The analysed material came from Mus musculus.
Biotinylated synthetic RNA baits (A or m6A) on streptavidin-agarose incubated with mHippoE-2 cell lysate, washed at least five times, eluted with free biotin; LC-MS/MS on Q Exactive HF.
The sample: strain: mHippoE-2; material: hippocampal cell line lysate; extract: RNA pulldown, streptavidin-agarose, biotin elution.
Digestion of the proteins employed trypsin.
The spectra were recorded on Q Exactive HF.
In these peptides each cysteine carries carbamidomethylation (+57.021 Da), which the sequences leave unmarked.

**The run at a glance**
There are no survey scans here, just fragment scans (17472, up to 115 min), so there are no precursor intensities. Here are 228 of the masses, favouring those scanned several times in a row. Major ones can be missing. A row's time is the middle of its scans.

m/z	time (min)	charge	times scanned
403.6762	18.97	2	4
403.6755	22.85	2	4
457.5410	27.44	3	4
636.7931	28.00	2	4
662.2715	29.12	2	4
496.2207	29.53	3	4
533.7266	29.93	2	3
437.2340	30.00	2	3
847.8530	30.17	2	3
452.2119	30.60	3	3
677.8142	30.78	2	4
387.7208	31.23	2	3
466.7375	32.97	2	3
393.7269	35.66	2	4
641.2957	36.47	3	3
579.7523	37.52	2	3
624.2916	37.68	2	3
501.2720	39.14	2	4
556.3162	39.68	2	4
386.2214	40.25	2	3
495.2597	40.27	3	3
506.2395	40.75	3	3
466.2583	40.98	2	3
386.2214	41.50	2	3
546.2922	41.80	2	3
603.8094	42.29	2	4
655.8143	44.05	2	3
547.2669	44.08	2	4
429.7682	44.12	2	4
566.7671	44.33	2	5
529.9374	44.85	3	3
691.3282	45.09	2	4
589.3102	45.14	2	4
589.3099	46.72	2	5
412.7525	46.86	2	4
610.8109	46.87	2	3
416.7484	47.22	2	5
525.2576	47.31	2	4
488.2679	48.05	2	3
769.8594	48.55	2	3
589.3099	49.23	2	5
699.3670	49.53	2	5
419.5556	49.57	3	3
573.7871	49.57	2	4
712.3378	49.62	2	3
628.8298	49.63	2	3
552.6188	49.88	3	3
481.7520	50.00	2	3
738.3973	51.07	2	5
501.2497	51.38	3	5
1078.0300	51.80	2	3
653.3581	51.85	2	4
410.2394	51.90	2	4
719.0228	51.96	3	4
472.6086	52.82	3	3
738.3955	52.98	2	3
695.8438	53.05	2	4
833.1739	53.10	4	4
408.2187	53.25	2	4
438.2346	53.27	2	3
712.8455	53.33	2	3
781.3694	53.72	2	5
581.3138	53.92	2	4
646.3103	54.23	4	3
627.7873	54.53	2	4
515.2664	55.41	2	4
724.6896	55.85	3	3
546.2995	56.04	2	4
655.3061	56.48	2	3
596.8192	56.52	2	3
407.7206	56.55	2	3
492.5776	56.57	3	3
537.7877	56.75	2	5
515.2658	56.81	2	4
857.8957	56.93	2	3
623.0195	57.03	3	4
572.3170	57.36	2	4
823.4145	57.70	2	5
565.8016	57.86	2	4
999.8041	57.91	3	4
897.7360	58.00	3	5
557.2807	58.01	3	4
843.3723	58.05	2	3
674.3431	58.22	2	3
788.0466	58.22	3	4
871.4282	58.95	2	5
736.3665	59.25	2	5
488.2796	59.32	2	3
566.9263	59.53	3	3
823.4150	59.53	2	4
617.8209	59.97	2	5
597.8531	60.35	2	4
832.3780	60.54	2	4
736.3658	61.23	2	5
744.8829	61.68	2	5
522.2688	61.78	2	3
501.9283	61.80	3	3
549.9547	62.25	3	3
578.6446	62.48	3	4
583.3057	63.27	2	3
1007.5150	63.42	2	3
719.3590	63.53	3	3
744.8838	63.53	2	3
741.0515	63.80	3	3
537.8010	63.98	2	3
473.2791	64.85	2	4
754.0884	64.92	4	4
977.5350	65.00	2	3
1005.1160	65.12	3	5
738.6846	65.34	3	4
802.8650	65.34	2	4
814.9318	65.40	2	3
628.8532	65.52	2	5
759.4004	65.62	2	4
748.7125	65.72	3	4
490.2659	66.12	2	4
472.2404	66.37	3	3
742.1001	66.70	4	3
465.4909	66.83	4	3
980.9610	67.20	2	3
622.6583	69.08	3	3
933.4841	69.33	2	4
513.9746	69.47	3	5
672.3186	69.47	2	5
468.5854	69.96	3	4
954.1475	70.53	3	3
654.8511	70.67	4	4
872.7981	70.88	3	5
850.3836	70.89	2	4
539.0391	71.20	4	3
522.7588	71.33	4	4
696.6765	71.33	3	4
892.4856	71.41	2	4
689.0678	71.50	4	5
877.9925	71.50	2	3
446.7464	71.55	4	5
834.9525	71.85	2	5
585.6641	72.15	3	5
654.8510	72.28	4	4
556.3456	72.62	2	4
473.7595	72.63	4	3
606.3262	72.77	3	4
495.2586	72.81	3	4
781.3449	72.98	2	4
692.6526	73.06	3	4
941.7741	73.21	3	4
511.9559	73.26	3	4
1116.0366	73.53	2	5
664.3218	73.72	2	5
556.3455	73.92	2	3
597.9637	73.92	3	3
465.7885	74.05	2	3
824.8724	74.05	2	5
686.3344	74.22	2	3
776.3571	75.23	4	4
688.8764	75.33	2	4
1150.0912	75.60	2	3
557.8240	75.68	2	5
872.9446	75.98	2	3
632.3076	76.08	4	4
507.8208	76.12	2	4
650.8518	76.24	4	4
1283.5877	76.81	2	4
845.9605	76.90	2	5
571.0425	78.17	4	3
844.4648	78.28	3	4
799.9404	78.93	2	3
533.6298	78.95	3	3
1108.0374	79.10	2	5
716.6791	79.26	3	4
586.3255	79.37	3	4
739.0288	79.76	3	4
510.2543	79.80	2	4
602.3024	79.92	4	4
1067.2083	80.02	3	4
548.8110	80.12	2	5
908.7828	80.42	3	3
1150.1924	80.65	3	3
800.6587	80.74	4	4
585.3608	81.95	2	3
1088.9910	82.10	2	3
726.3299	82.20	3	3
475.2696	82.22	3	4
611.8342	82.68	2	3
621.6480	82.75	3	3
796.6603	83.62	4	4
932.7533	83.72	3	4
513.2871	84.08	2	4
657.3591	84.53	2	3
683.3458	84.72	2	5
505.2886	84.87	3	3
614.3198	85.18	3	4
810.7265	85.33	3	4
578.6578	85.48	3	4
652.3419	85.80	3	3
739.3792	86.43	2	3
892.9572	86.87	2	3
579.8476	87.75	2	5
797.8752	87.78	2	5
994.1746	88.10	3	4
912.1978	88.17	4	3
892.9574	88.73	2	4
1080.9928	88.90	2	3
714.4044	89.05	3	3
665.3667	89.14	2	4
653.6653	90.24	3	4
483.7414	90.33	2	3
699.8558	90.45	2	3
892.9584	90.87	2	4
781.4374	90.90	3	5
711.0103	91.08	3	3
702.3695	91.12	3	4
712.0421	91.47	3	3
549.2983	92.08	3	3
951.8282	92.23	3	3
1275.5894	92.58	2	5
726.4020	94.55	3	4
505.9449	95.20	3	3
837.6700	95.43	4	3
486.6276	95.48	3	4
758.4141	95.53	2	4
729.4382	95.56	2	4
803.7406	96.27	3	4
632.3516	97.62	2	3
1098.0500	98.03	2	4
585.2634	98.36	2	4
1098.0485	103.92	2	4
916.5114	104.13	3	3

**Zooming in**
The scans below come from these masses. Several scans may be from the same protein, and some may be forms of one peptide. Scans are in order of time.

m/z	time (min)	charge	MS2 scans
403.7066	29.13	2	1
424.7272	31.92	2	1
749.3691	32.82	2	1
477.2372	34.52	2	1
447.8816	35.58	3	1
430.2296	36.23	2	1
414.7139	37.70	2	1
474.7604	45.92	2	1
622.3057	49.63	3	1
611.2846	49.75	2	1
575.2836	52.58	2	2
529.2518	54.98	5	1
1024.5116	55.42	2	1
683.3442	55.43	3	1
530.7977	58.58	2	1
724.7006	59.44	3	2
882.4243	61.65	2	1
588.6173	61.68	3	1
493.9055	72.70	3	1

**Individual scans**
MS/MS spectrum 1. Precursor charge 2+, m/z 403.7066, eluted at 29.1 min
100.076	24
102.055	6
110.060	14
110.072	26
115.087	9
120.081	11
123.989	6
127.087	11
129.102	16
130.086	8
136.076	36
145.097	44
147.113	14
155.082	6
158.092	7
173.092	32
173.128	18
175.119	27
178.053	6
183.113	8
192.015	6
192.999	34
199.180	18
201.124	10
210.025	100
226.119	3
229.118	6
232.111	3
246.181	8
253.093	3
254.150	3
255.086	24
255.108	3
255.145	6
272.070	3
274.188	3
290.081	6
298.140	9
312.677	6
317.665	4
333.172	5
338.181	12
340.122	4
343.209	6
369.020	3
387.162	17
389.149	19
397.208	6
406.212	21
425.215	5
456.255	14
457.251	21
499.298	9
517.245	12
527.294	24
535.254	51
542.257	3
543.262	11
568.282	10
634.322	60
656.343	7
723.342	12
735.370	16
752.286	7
What it could be:
1. ATVECVK - very high, 99%
Source protein: Cold shock domain-containing protein E1 (Csde1, Q91W50)
Peak assignments:
147.113 → y1
246.181 → y2
406.212 → y3
535.254 → y4
634.322 → y5
317.665 → y5++
735.370 → y6
173.092 → b2
129.102 → y1-H2O
130.086 → y1-NH3
517.245 → y4-H2O
155.082 → b2-H2O
254.150 → b3-H2O
145.097 → a2
389.149 → int. VEC
102.055 → E immonium

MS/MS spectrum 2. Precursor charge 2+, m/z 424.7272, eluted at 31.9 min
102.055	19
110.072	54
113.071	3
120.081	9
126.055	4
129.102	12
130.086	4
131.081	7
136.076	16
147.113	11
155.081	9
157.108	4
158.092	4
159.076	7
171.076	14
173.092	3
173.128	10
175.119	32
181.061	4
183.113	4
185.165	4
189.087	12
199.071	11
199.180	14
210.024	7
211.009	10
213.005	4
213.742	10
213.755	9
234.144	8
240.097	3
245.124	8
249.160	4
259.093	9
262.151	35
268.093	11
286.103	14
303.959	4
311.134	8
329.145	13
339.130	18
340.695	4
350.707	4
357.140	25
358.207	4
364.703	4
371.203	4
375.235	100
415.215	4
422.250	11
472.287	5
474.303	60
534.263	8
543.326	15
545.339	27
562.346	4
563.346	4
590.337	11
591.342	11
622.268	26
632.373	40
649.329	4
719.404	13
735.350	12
What it could be:
1. ESSAVLSR - very high, 99%
Source protein: DENN domain-containing protein 2B (Dennd2b, Q924W7)
Peak assignments:
175.119 → y1
262.151 → y2
375.235 → y3
474.303 → y4
545.339 → y5
632.373 → y6
719.404 → y7
157.108 → y1-H2O
158.092 → y1-NH3
245.124 → y2-NH3
358.207 → y3-NH3
199.071 → b2-H2O
286.103 → b3-H2O
357.140 → b4-H2O
102.055 → a1
189.087 → a2
131.081 → int. SA-CO
159.076 → int. SA
Looks chimeric with: RPPAPAHASPIR/3 at m/z 423.91, with b4 422.250, y4 472.287, y5 543.326, b6 590.337

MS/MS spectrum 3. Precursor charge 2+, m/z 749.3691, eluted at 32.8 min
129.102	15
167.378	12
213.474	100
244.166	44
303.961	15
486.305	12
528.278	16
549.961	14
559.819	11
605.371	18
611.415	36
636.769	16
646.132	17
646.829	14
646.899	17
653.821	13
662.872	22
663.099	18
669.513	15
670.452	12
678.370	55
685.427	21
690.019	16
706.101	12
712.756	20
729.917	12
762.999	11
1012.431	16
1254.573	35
What it could be:
1. RTFEYEADKNPK - low, 60%
Source protein: DENN domain-containing protein 2B (Dennd2b, Q924W7), if the peptide is right
Peak assignments:
244.166 → y2
486.305 → y4
1012.431 → b8
1254.573 → b10
129.102 → y1-H2O

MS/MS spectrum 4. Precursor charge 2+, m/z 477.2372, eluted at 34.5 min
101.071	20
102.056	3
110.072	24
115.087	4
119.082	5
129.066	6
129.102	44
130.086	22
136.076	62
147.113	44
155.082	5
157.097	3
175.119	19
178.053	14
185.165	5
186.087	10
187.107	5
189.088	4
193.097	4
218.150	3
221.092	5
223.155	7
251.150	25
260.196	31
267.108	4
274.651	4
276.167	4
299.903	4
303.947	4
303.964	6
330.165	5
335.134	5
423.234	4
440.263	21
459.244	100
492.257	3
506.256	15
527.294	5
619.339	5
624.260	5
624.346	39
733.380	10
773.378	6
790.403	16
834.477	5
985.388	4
What it could be:
1. YGNLTETR - very high, 99%
Source protein: Angiomotin-like protein 2 (Amotl2, Q8K371)
Peak assignments:
175.119 → y1
276.167 → y2
506.256 → y4
619.339 → y5
733.380 → y6
790.403 → y7
221.092 → b2
335.134 → b3
773.378 → y7-NH3
193.097 → a2
102.056 → E immonium
136.076 → Y immonium

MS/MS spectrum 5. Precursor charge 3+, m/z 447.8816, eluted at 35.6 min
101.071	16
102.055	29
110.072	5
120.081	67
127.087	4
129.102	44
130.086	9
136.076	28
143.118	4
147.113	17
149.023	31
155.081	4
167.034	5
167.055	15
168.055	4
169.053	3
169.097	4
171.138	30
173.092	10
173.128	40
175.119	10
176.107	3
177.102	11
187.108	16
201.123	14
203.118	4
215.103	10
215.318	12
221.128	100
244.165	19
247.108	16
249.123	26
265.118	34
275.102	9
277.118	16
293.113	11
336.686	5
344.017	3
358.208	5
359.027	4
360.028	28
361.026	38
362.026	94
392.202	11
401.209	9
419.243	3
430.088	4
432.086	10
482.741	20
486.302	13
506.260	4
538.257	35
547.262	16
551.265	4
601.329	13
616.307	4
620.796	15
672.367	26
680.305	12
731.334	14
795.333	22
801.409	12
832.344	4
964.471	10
What it could be:
1. TFEYEADKNPK - very high, 99%
Source protein: DENN domain-containing protein 2B (Dennd2b, Q924W7)
Peak assignments:
147.113 → y1
244.165 → y2
358.208 → y3
486.302 → y4
601.329 → y5
672.367 → y6
336.686 → y6++
801.409 → y7
401.209 → y7++
964.471 → y8
482.741 → y8++
547.262 → y9++
620.796 → y10++
249.123 → b2
129.102 → y1-H2O
130.086 → y1-NH3
392.202 → y7-H2O++
538.257 → y9-H2O++
221.128 → a2
265.118 → int. EY-CO
275.102 → int. EY-H2O
277.118 → int. FE
293.113 → int. EY
102.055 → E immonium
120.081 → F immonium
136.076 → Y immonium

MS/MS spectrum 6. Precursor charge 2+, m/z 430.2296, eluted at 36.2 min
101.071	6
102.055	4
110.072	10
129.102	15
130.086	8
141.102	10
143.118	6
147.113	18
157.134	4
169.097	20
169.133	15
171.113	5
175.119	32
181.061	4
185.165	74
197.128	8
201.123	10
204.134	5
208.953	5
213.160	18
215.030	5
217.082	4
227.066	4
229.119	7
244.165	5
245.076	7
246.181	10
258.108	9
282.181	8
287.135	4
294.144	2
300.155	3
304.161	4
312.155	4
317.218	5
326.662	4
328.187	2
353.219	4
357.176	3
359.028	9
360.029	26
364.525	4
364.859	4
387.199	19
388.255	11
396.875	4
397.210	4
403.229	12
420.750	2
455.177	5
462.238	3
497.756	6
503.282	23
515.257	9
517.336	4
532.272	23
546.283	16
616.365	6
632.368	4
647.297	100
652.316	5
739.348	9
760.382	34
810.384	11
What it could be:
1. VLDEVER - very high, 99%
Source protein: DENN domain-containing protein 2B (Dennd2b, Q924W7)
Peak assignments:
175.119 → y1
304.161 → y2
403.229 → y3
532.272 → y4
647.297 → y5
760.382 → y6
213.160 → b2
328.187 → b3
287.135 → y2-NH3
185.165 → a2
201.123 → int. LD-CO
229.119 → int. LD
102.055 → E immonium
Looks chimeric with: EDIDAAVK/2 at m/z 430.72, with y1 147.113, b2 245.076, y2 246.181, y3 317.218, y4 388.255, y5 503.282, y6 616.365

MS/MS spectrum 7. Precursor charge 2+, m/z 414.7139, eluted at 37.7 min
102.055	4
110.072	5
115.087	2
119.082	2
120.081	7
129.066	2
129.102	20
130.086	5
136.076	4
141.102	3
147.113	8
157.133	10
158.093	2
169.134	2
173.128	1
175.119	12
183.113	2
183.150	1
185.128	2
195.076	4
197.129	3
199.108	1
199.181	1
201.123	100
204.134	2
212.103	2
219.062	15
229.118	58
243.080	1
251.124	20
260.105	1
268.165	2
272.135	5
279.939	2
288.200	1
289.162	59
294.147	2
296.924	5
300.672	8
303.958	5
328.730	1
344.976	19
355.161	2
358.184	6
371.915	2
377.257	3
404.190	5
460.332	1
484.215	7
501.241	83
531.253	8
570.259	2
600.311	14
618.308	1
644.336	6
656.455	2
What it could be:
1. DLVPDNR - very high, 99%
Source protein: RNA transcription, translation and transport factor protein (RTRAF, Q9CQE8)
Peak assignments:
175.119 → y1
289.162 → y2
404.190 → y3
501.241 → y4
251.124 → y4++
600.311 → y5
229.118 → b2
158.093 → y1-NH3
272.135 → y2-NH3
484.215 → y4-NH3
201.123 → a2
169.134 → int. VP-CO
197.129 → int. VP

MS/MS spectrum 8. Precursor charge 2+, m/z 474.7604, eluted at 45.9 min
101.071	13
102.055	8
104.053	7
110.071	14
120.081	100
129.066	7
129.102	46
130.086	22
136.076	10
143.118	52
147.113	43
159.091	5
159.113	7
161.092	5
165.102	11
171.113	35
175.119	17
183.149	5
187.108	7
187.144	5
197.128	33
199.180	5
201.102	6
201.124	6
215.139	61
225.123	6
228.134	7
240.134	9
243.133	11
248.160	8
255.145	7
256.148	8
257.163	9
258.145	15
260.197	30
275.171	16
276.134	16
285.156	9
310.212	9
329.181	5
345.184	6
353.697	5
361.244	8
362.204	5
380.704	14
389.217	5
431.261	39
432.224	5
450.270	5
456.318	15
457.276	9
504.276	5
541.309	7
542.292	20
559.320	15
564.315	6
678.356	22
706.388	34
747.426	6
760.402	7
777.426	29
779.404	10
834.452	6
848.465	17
What it could be:
1. ELFQGVQK - very high, 99%
Source protein: Protein regulator of cytokinesis 1 (Prc1, Q99K43)
Peak assignments:
147.113 → y1
275.171 → y2
431.261 → y4
559.320 → y5
706.388 → y6
353.697 → y6++
243.133 → b2
129.102 → y1-H2O
130.086 → y1-NH3
257.163 → y2-H2O
258.145 → y2-NH3
542.292 → y5-NH3
345.184 → y6-NH3++
225.123 → b2-H2O
102.055 → a1
215.139 → a2
362.204 → a3
228.134 → int. VQ
276.134 → int. FQ
285.156 → int. QGV
389.217 → int. LFQ
432.224 → int. FQGV
101.071 → Q immonium
120.081 → F immonium

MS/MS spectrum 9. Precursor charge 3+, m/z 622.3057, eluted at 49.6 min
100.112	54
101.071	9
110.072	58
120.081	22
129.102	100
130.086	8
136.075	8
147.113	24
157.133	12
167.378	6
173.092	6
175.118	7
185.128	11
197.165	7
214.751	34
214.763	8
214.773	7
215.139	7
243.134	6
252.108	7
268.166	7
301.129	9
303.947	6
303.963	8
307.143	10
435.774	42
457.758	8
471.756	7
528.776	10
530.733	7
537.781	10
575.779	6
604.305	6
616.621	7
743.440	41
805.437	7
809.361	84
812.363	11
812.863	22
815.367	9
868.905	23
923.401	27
What it could be:
1. KLTALDYHNPSGFNCK - high, 90%
Source protein: RNA transcription, translation and transport factor protein (RTRAF, Q9CQE8)
Peak assignments:
147.113 → y1
307.143 → y2
809.361 → y7
923.401 → y8
530.733 → y9++
812.363 → y14++
868.905 → y15++
805.437 → b7
471.756 → b8++
528.776 → b9++
129.102 → y1-H2O
130.086 → y1-NH3
157.133 → int. AL-CO
173.092 → int. TA
185.128 → int. AL
215.139 → int. LT
252.108 → int. HN
301.129 → int. YH
110.072 → H immonium
120.081 → F immonium
136.075 → Y immonium

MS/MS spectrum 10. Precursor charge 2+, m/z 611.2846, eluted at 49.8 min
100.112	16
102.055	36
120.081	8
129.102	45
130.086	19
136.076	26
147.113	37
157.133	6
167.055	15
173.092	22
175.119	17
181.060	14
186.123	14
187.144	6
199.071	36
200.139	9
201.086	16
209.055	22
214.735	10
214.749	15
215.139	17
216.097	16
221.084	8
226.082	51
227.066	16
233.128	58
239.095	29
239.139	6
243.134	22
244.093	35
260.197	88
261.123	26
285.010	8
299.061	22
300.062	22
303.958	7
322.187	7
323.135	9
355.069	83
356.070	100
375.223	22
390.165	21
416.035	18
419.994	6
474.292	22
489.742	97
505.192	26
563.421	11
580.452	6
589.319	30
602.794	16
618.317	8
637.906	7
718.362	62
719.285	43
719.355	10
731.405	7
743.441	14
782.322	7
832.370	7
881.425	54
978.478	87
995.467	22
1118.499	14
What it could be:
1. ENPYEDVDLK - very high, 99%
Source protein: DENN domain-containing protein 2B (Dennd2b, Q924W7)
Peak assignments:
147.113 → y1
260.197 → y2
375.223 → y3
474.292 → y4
589.319 → y5
718.362 → y6
881.425 → y7
978.478 → y8
489.742 → y8++
244.093 → b2
129.102 → y1-H2O
130.086 → y1-NH3
226.082 → b2-H2O
227.066 → b2-NH3
323.135 → b3-H2O
102.055 → a1
216.097 → a2
233.128 → int. PY-CO
261.123 → int. PY
390.165 → int. PYE
505.192 → int. PYED
719.285 → int. PYEDVD
136.076 → Y immonium

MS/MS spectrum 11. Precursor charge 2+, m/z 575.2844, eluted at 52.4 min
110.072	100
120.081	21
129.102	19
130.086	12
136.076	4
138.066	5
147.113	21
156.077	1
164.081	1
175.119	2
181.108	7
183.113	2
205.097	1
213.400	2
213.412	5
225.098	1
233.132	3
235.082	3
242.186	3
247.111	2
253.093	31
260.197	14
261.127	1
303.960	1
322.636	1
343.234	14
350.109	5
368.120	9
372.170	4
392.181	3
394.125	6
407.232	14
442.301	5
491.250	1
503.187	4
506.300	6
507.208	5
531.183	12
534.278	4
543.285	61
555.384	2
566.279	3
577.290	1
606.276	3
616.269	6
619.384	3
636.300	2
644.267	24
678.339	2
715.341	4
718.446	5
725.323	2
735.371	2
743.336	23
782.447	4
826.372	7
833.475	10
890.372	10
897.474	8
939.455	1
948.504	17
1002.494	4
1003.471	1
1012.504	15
What it could be:
1. HDDYLVM[+15.9949]LK - very high, 99%
Source protein: RNA transcription, translation and transport factor protein (RTRAF, Q9CQE8)
Peak assignments:
147.113 → y1
260.197 → y2
407.232 → y3
506.300 → y4
619.384 → y5
782.447 → y6
897.474 → y7
1012.504 → y8
253.093 → b2
368.120 → b3
531.183 → b4
644.267 → b5
322.636 → b5++
743.336 → b6
372.170 → b6++
890.372 → b7
129.102 → y1-H2O
130.086 → y1-NH3
242.186 → y2-H2O
343.234 → y3-CH4SO
442.301 → y4-CH4SO
555.384 → y5-CH4SO
718.446 → y6-CH4SO
833.475 → y7-CH4SO
948.504 → y8-CH4SO
235.082 → b2-H2O
350.109 → b3-H2O
725.323 → b6-H2O
826.372 → b7-CH4SO
939.455 → b8-CH4SO
225.098 → a2
503.187 → a4
616.269 → a5
715.341 → a6
543.285 → precursor-CH4SO++
566.279 → precursor-H2O++
233.132 → int. M[+15.9949]L-CO
247.111 → int. VM[+15.9949]
261.127 → int. M[+15.9949]L
392.181 → int. DYL
394.125 → int. DDY
491.250 → int. DYLV
507.208 → int. DDYL
110.072 → H immonium
136.076 → Y immonium

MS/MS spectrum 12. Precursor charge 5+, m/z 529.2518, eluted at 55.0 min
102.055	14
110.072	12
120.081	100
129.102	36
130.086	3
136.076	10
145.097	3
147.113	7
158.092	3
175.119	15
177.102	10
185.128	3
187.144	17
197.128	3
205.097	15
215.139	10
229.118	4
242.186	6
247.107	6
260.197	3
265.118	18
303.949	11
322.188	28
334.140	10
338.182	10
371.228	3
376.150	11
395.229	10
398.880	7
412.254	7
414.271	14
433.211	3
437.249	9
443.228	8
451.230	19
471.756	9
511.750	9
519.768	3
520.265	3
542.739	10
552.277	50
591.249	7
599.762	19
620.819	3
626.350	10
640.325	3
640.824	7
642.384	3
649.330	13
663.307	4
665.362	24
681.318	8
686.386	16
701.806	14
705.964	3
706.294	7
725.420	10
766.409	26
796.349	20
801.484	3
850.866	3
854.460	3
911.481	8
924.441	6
What it could be:
1. KLTALDYHNPSGFNCKDETEFR - very high, 99%
Source protein: RNA transcription, translation and transport factor protein (RTRAF, Q9CQE8)
Peak assignments:
175.119 → y1
322.188 → y2
451.230 → y3
552.277 → y4
681.318 → y5
796.349 → y6
924.441 → y7
542.739 → y8++
599.762 → y9++
701.806 → y11++
850.866 → y14++
705.964 → y17+++
242.186 → b2
414.271 → b4
642.384 → b6
471.756 → b8++
620.819 → b11++
649.330 → b12++
520.265 → b14+++
158.092 → y1-NH3
663.307 → y5-H2O
591.249 → y9-NH3++
519.768 → b9-H2O++
640.325 → b12-H2O++
177.102 → int. GF-CO
185.128 → int. AL
187.144 → int. LT-CO
197.128 → int. LT-H2O
205.097 → int. GF
215.139 → int. LT
229.118 → int. LD
102.055 → E immonium
110.072 → H immonium
120.081 → F immonium
136.076 → Y immonium
706.294 → y17+++ iso1

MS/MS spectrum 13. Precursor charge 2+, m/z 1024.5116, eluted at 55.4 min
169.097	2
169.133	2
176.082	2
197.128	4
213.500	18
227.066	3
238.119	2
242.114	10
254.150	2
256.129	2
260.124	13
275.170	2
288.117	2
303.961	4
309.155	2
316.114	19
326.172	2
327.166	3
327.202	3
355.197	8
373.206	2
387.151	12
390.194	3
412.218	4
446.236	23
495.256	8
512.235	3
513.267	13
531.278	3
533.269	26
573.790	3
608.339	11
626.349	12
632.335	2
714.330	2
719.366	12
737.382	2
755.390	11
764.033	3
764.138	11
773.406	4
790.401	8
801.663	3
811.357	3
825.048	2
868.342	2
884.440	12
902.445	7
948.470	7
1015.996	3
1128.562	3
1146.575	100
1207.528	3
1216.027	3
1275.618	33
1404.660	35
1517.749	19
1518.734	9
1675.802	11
What it could be:
1. TGTLGTLEEPTGTASVSPSSR - very high, 99%
Source protein: DENN domain-containing protein 2B (Dennd2b, Q924W7)
Peak assignments:
446.236 → y4
533.269 → y5
632.335 → y6
719.366 → y7
790.401 → y8
948.470 → y10
1146.575 → y12
573.790 → y12++
1275.618 → y13
1404.660 → y14
1517.749 → y15
1675.802 → y17
260.124 → b3
373.206 → b4
531.278 → b6
773.406 → b8
902.445 → b9
1128.562 → y12-H2O
242.114 → b3-H2O
355.197 → b4-H2O
412.218 → b5-H2O
513.267 → b6-H2O
626.349 → b7-H2O
755.390 → b8-H2O
884.440 → b9-H2O
1015.996 → precursor-NH3++
238.119 → int. PTG-H2O
256.129 → int. PTG

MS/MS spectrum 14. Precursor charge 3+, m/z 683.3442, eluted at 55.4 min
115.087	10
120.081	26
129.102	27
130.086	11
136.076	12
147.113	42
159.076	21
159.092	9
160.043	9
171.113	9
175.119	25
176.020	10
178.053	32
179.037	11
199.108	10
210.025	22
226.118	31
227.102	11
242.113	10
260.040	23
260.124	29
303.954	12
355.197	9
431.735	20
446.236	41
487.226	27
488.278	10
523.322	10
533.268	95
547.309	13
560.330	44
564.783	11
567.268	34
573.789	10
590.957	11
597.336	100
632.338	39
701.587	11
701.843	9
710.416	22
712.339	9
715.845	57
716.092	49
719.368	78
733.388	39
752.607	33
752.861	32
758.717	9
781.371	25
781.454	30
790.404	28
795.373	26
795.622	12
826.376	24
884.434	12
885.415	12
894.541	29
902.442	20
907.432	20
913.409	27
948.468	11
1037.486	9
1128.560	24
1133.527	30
The same neutral mass as scan 13, at another charge and at about the same time. Shared peaks include scan 13's b9, y4, y5, y6, y7, y8, y10 and y12++.
What it could be:
1. TGTLGTLEEPTGTASVSPSSR - very high, 99%
Source protein: DENN domain-containing protein 2B (Dennd2b, Q924W7)
Peak assignments:
175.119 → y1
446.236 → y4
533.268 → y5
632.338 → y6
719.368 → y7
790.404 → y8
948.468 → y10
573.789 → y12++
159.076 → b2
260.124 → b3
902.442 → b9
1128.560 → y12-H2O
564.783 → y12-H2O++
242.113 → b3-H2O
355.197 → b4-H2O
884.434 → b9-H2O
Looks chimeric with: ASSPQLALPGPQAK/2 at m/z 682.88, with y1 147.113, y6 597.336, y7 710.416, y8 781.454, y9 894.541

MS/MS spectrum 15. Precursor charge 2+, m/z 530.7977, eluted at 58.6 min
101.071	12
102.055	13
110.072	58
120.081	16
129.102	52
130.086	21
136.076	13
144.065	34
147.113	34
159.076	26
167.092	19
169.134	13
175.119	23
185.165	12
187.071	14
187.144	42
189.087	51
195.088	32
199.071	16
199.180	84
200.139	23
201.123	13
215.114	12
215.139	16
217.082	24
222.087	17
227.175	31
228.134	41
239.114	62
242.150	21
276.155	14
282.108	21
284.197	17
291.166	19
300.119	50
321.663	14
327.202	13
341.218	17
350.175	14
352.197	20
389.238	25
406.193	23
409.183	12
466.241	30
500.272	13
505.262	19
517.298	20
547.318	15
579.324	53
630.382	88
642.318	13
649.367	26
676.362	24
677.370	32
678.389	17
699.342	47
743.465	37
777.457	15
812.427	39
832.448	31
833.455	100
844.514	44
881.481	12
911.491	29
What it could be:
1. DTTILQLEK - very high, 99%
Source protein: Protein regulator of cytokinesis 1 (Prc1, Q99K43)
Peak assignments:
147.113 → y1
276.155 → y2
389.238 → y3
517.298 → y4
630.382 → y5
743.465 → y6
844.514 → y7
217.082 → b2
129.102 → y1-H2O
130.086 → y1-NH3
500.272 → y4-NH3
199.071 → b2-H2O
300.119 → b3-H2O
189.087 → a2
101.071 → Q immonium
102.055 → E immonium

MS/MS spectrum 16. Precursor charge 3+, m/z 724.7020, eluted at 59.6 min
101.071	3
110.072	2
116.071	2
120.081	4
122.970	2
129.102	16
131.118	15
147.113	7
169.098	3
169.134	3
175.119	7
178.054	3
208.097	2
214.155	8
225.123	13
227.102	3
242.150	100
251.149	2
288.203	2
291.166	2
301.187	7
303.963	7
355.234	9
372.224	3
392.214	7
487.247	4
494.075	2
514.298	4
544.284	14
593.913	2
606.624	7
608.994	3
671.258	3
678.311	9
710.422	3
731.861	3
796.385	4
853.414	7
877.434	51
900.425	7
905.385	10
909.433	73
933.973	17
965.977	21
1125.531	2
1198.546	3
What it could be:
1. LQIPEEEREPVEAIM[+15.9949]TGSK - high, 90%
Source protein: Protein regulator of cytokinesis 1 (Prc1, Q99K43)
Peak assignments:
147.113 → y1
291.166 → y3
392.214 → y4
731.861 → y13++
796.385 → y14++
909.433 → y16++
606.624 → y16+++
965.977 → y17++
242.150 → b2
355.234 → b3
129.102 → y1-H2O
877.434 → y16-CH4SO++
900.425 → y16-H2O++
933.973 → y17-CH4SO++
225.123 → b2-NH3
214.155 → a2
227.102 → int. PE
101.071 → Q immonium

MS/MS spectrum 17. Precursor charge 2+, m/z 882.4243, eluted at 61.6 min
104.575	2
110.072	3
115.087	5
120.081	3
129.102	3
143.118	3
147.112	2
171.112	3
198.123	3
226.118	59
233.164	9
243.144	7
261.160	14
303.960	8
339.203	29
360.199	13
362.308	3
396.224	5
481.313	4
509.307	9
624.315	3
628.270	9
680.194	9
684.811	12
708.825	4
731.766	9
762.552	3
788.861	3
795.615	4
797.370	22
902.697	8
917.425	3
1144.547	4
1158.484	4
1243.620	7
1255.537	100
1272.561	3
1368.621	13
What it could be:
1. GLPQLPSSCYSVDQGR - high, 90%
Source protein: DENN domain-containing protein 2B (Dennd2b, Q924W7)
Peak assignments:
360.199 → y3
1158.484 → y10
1255.537 → y11
628.270 → y11++
1368.621 → y12
684.811 → y12++
797.370 → y14++
171.112 → b2
396.224 → b4
509.307 → b5
788.861 → y14-NH3++
143.118 → a2
481.313 → a5
198.123 → int. PQ-CO
226.118 → int. PQ
339.203 → int. LPQ

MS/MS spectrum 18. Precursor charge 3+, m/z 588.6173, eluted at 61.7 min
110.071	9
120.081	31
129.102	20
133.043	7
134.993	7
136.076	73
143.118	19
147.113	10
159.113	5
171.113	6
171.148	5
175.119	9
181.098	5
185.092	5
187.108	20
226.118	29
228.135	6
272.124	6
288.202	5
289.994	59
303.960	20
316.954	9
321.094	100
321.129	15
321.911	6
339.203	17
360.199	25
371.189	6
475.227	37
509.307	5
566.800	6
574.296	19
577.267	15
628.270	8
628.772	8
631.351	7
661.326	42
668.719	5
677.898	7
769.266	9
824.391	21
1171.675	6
The same neutral mass as scan 17, in a different charge state and at about the same time. Recurring here: that scan's b2, b5, y3 and y11++.
What it could be:
1. GLPQLPSSCYSVDQGR - very high, 99%
Source protein: DENN domain-containing protein 2B (Dennd2b, Q924W7)
Peak assignments:
175.119 → y1
360.199 → y3
475.227 → y4
574.296 → y5
661.326 → y6
824.391 → y7
628.270 → y11++
171.113 → b2
509.307 → b5
143.118 → a2
272.124 → int. PSS
339.203 → int. LPQ
133.043 → C(cam) immonium
136.076 → Y immonium
628.772 → y11++ iso1

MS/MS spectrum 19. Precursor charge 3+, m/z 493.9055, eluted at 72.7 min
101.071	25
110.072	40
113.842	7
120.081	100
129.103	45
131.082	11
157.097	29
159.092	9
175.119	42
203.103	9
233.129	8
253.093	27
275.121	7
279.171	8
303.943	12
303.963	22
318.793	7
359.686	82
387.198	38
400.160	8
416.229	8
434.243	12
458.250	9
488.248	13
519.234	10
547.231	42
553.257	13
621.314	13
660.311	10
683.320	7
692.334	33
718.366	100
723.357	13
What it could be:
1. HDFFLQGFTPDR - very high, 99%
Source protein: Serine/threonine-protein kinase PLK2 (Plk2, P53351)
Peak assignments:
175.119 → y1
387.198 → y3
488.248 → y4
692.334 → y6
253.093 → b2
400.160 → b3
547.231 → b4
660.311 → b5
519.234 → a4
101.071 → Q immonium
110.072 → H immonium
120.081 → F immonium

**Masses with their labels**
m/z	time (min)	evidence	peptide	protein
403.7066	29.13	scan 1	ATVECVK	Csde1
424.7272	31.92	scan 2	ESSAVLSR	Dennd2b
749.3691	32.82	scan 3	RTFEYEADKNPK (uncertain)	Dennd2b, if the peptide is right
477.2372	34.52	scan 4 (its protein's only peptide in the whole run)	YGNLTETR	Amotl2 (rests on one peptide)
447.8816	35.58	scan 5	TFEYEADKNPK	Dennd2b
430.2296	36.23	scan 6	VLDEVER	Dennd2b
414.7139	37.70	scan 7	DLVPDNR	RTRAF
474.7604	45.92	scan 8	ELFQGVQK	Prc1
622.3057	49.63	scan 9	KLTALDYHNPSGFNCK	RTRAF
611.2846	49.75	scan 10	ENPYEDVDLK	Dennd2b
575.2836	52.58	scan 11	HDDYLVM[+15.9949]LK	RTRAF
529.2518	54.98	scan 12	KLTALDYHNPSGFNCKDETEFR	RTRAF
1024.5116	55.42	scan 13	TGTLGTLEEPTGTASVSPSSR	Dennd2b
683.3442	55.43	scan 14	TGTLGTLEEPTGTASVSPSSR	Dennd2b
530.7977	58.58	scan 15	DTTILQLEK	Prc1
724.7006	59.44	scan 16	LQIPEEEREPVEAIM[+15.9949]TGSK	Prc1
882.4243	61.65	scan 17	GLPQLPSSCYSVDQGR	Dennd2b
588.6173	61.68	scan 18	GLPQLPSSCYSVDQGR	Dennd2b
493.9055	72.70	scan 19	HDFFLQGFTPDR	Plk2

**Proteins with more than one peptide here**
- Scans 2, 5, 6, 10, 13, 14, 17 and 18: 6 peptides of DENN domain-containing protein 2B (Dennd2b, Q924W7). These scans cover residues 274-281, 296-311, 314-334, 390-400, 495-504 and 808-814 of its 1134 residues. Scan 3 may belong here too.
- Scans 7, 9, 11 and 12: 4 peptides of RNA transcription, translation and transport factor protein (RTRAF, Q9CQE8). These scans cover residues 5-26, 101-107 and 146-154 of its 244 residues.
- Scans 8, 15 and 16: 3 peptides of Protein regulator of cytokinesis 1 (Prc1, Q99K43). These scans cover residues 93-101, 250-268 and 350-357 of its 603 residues.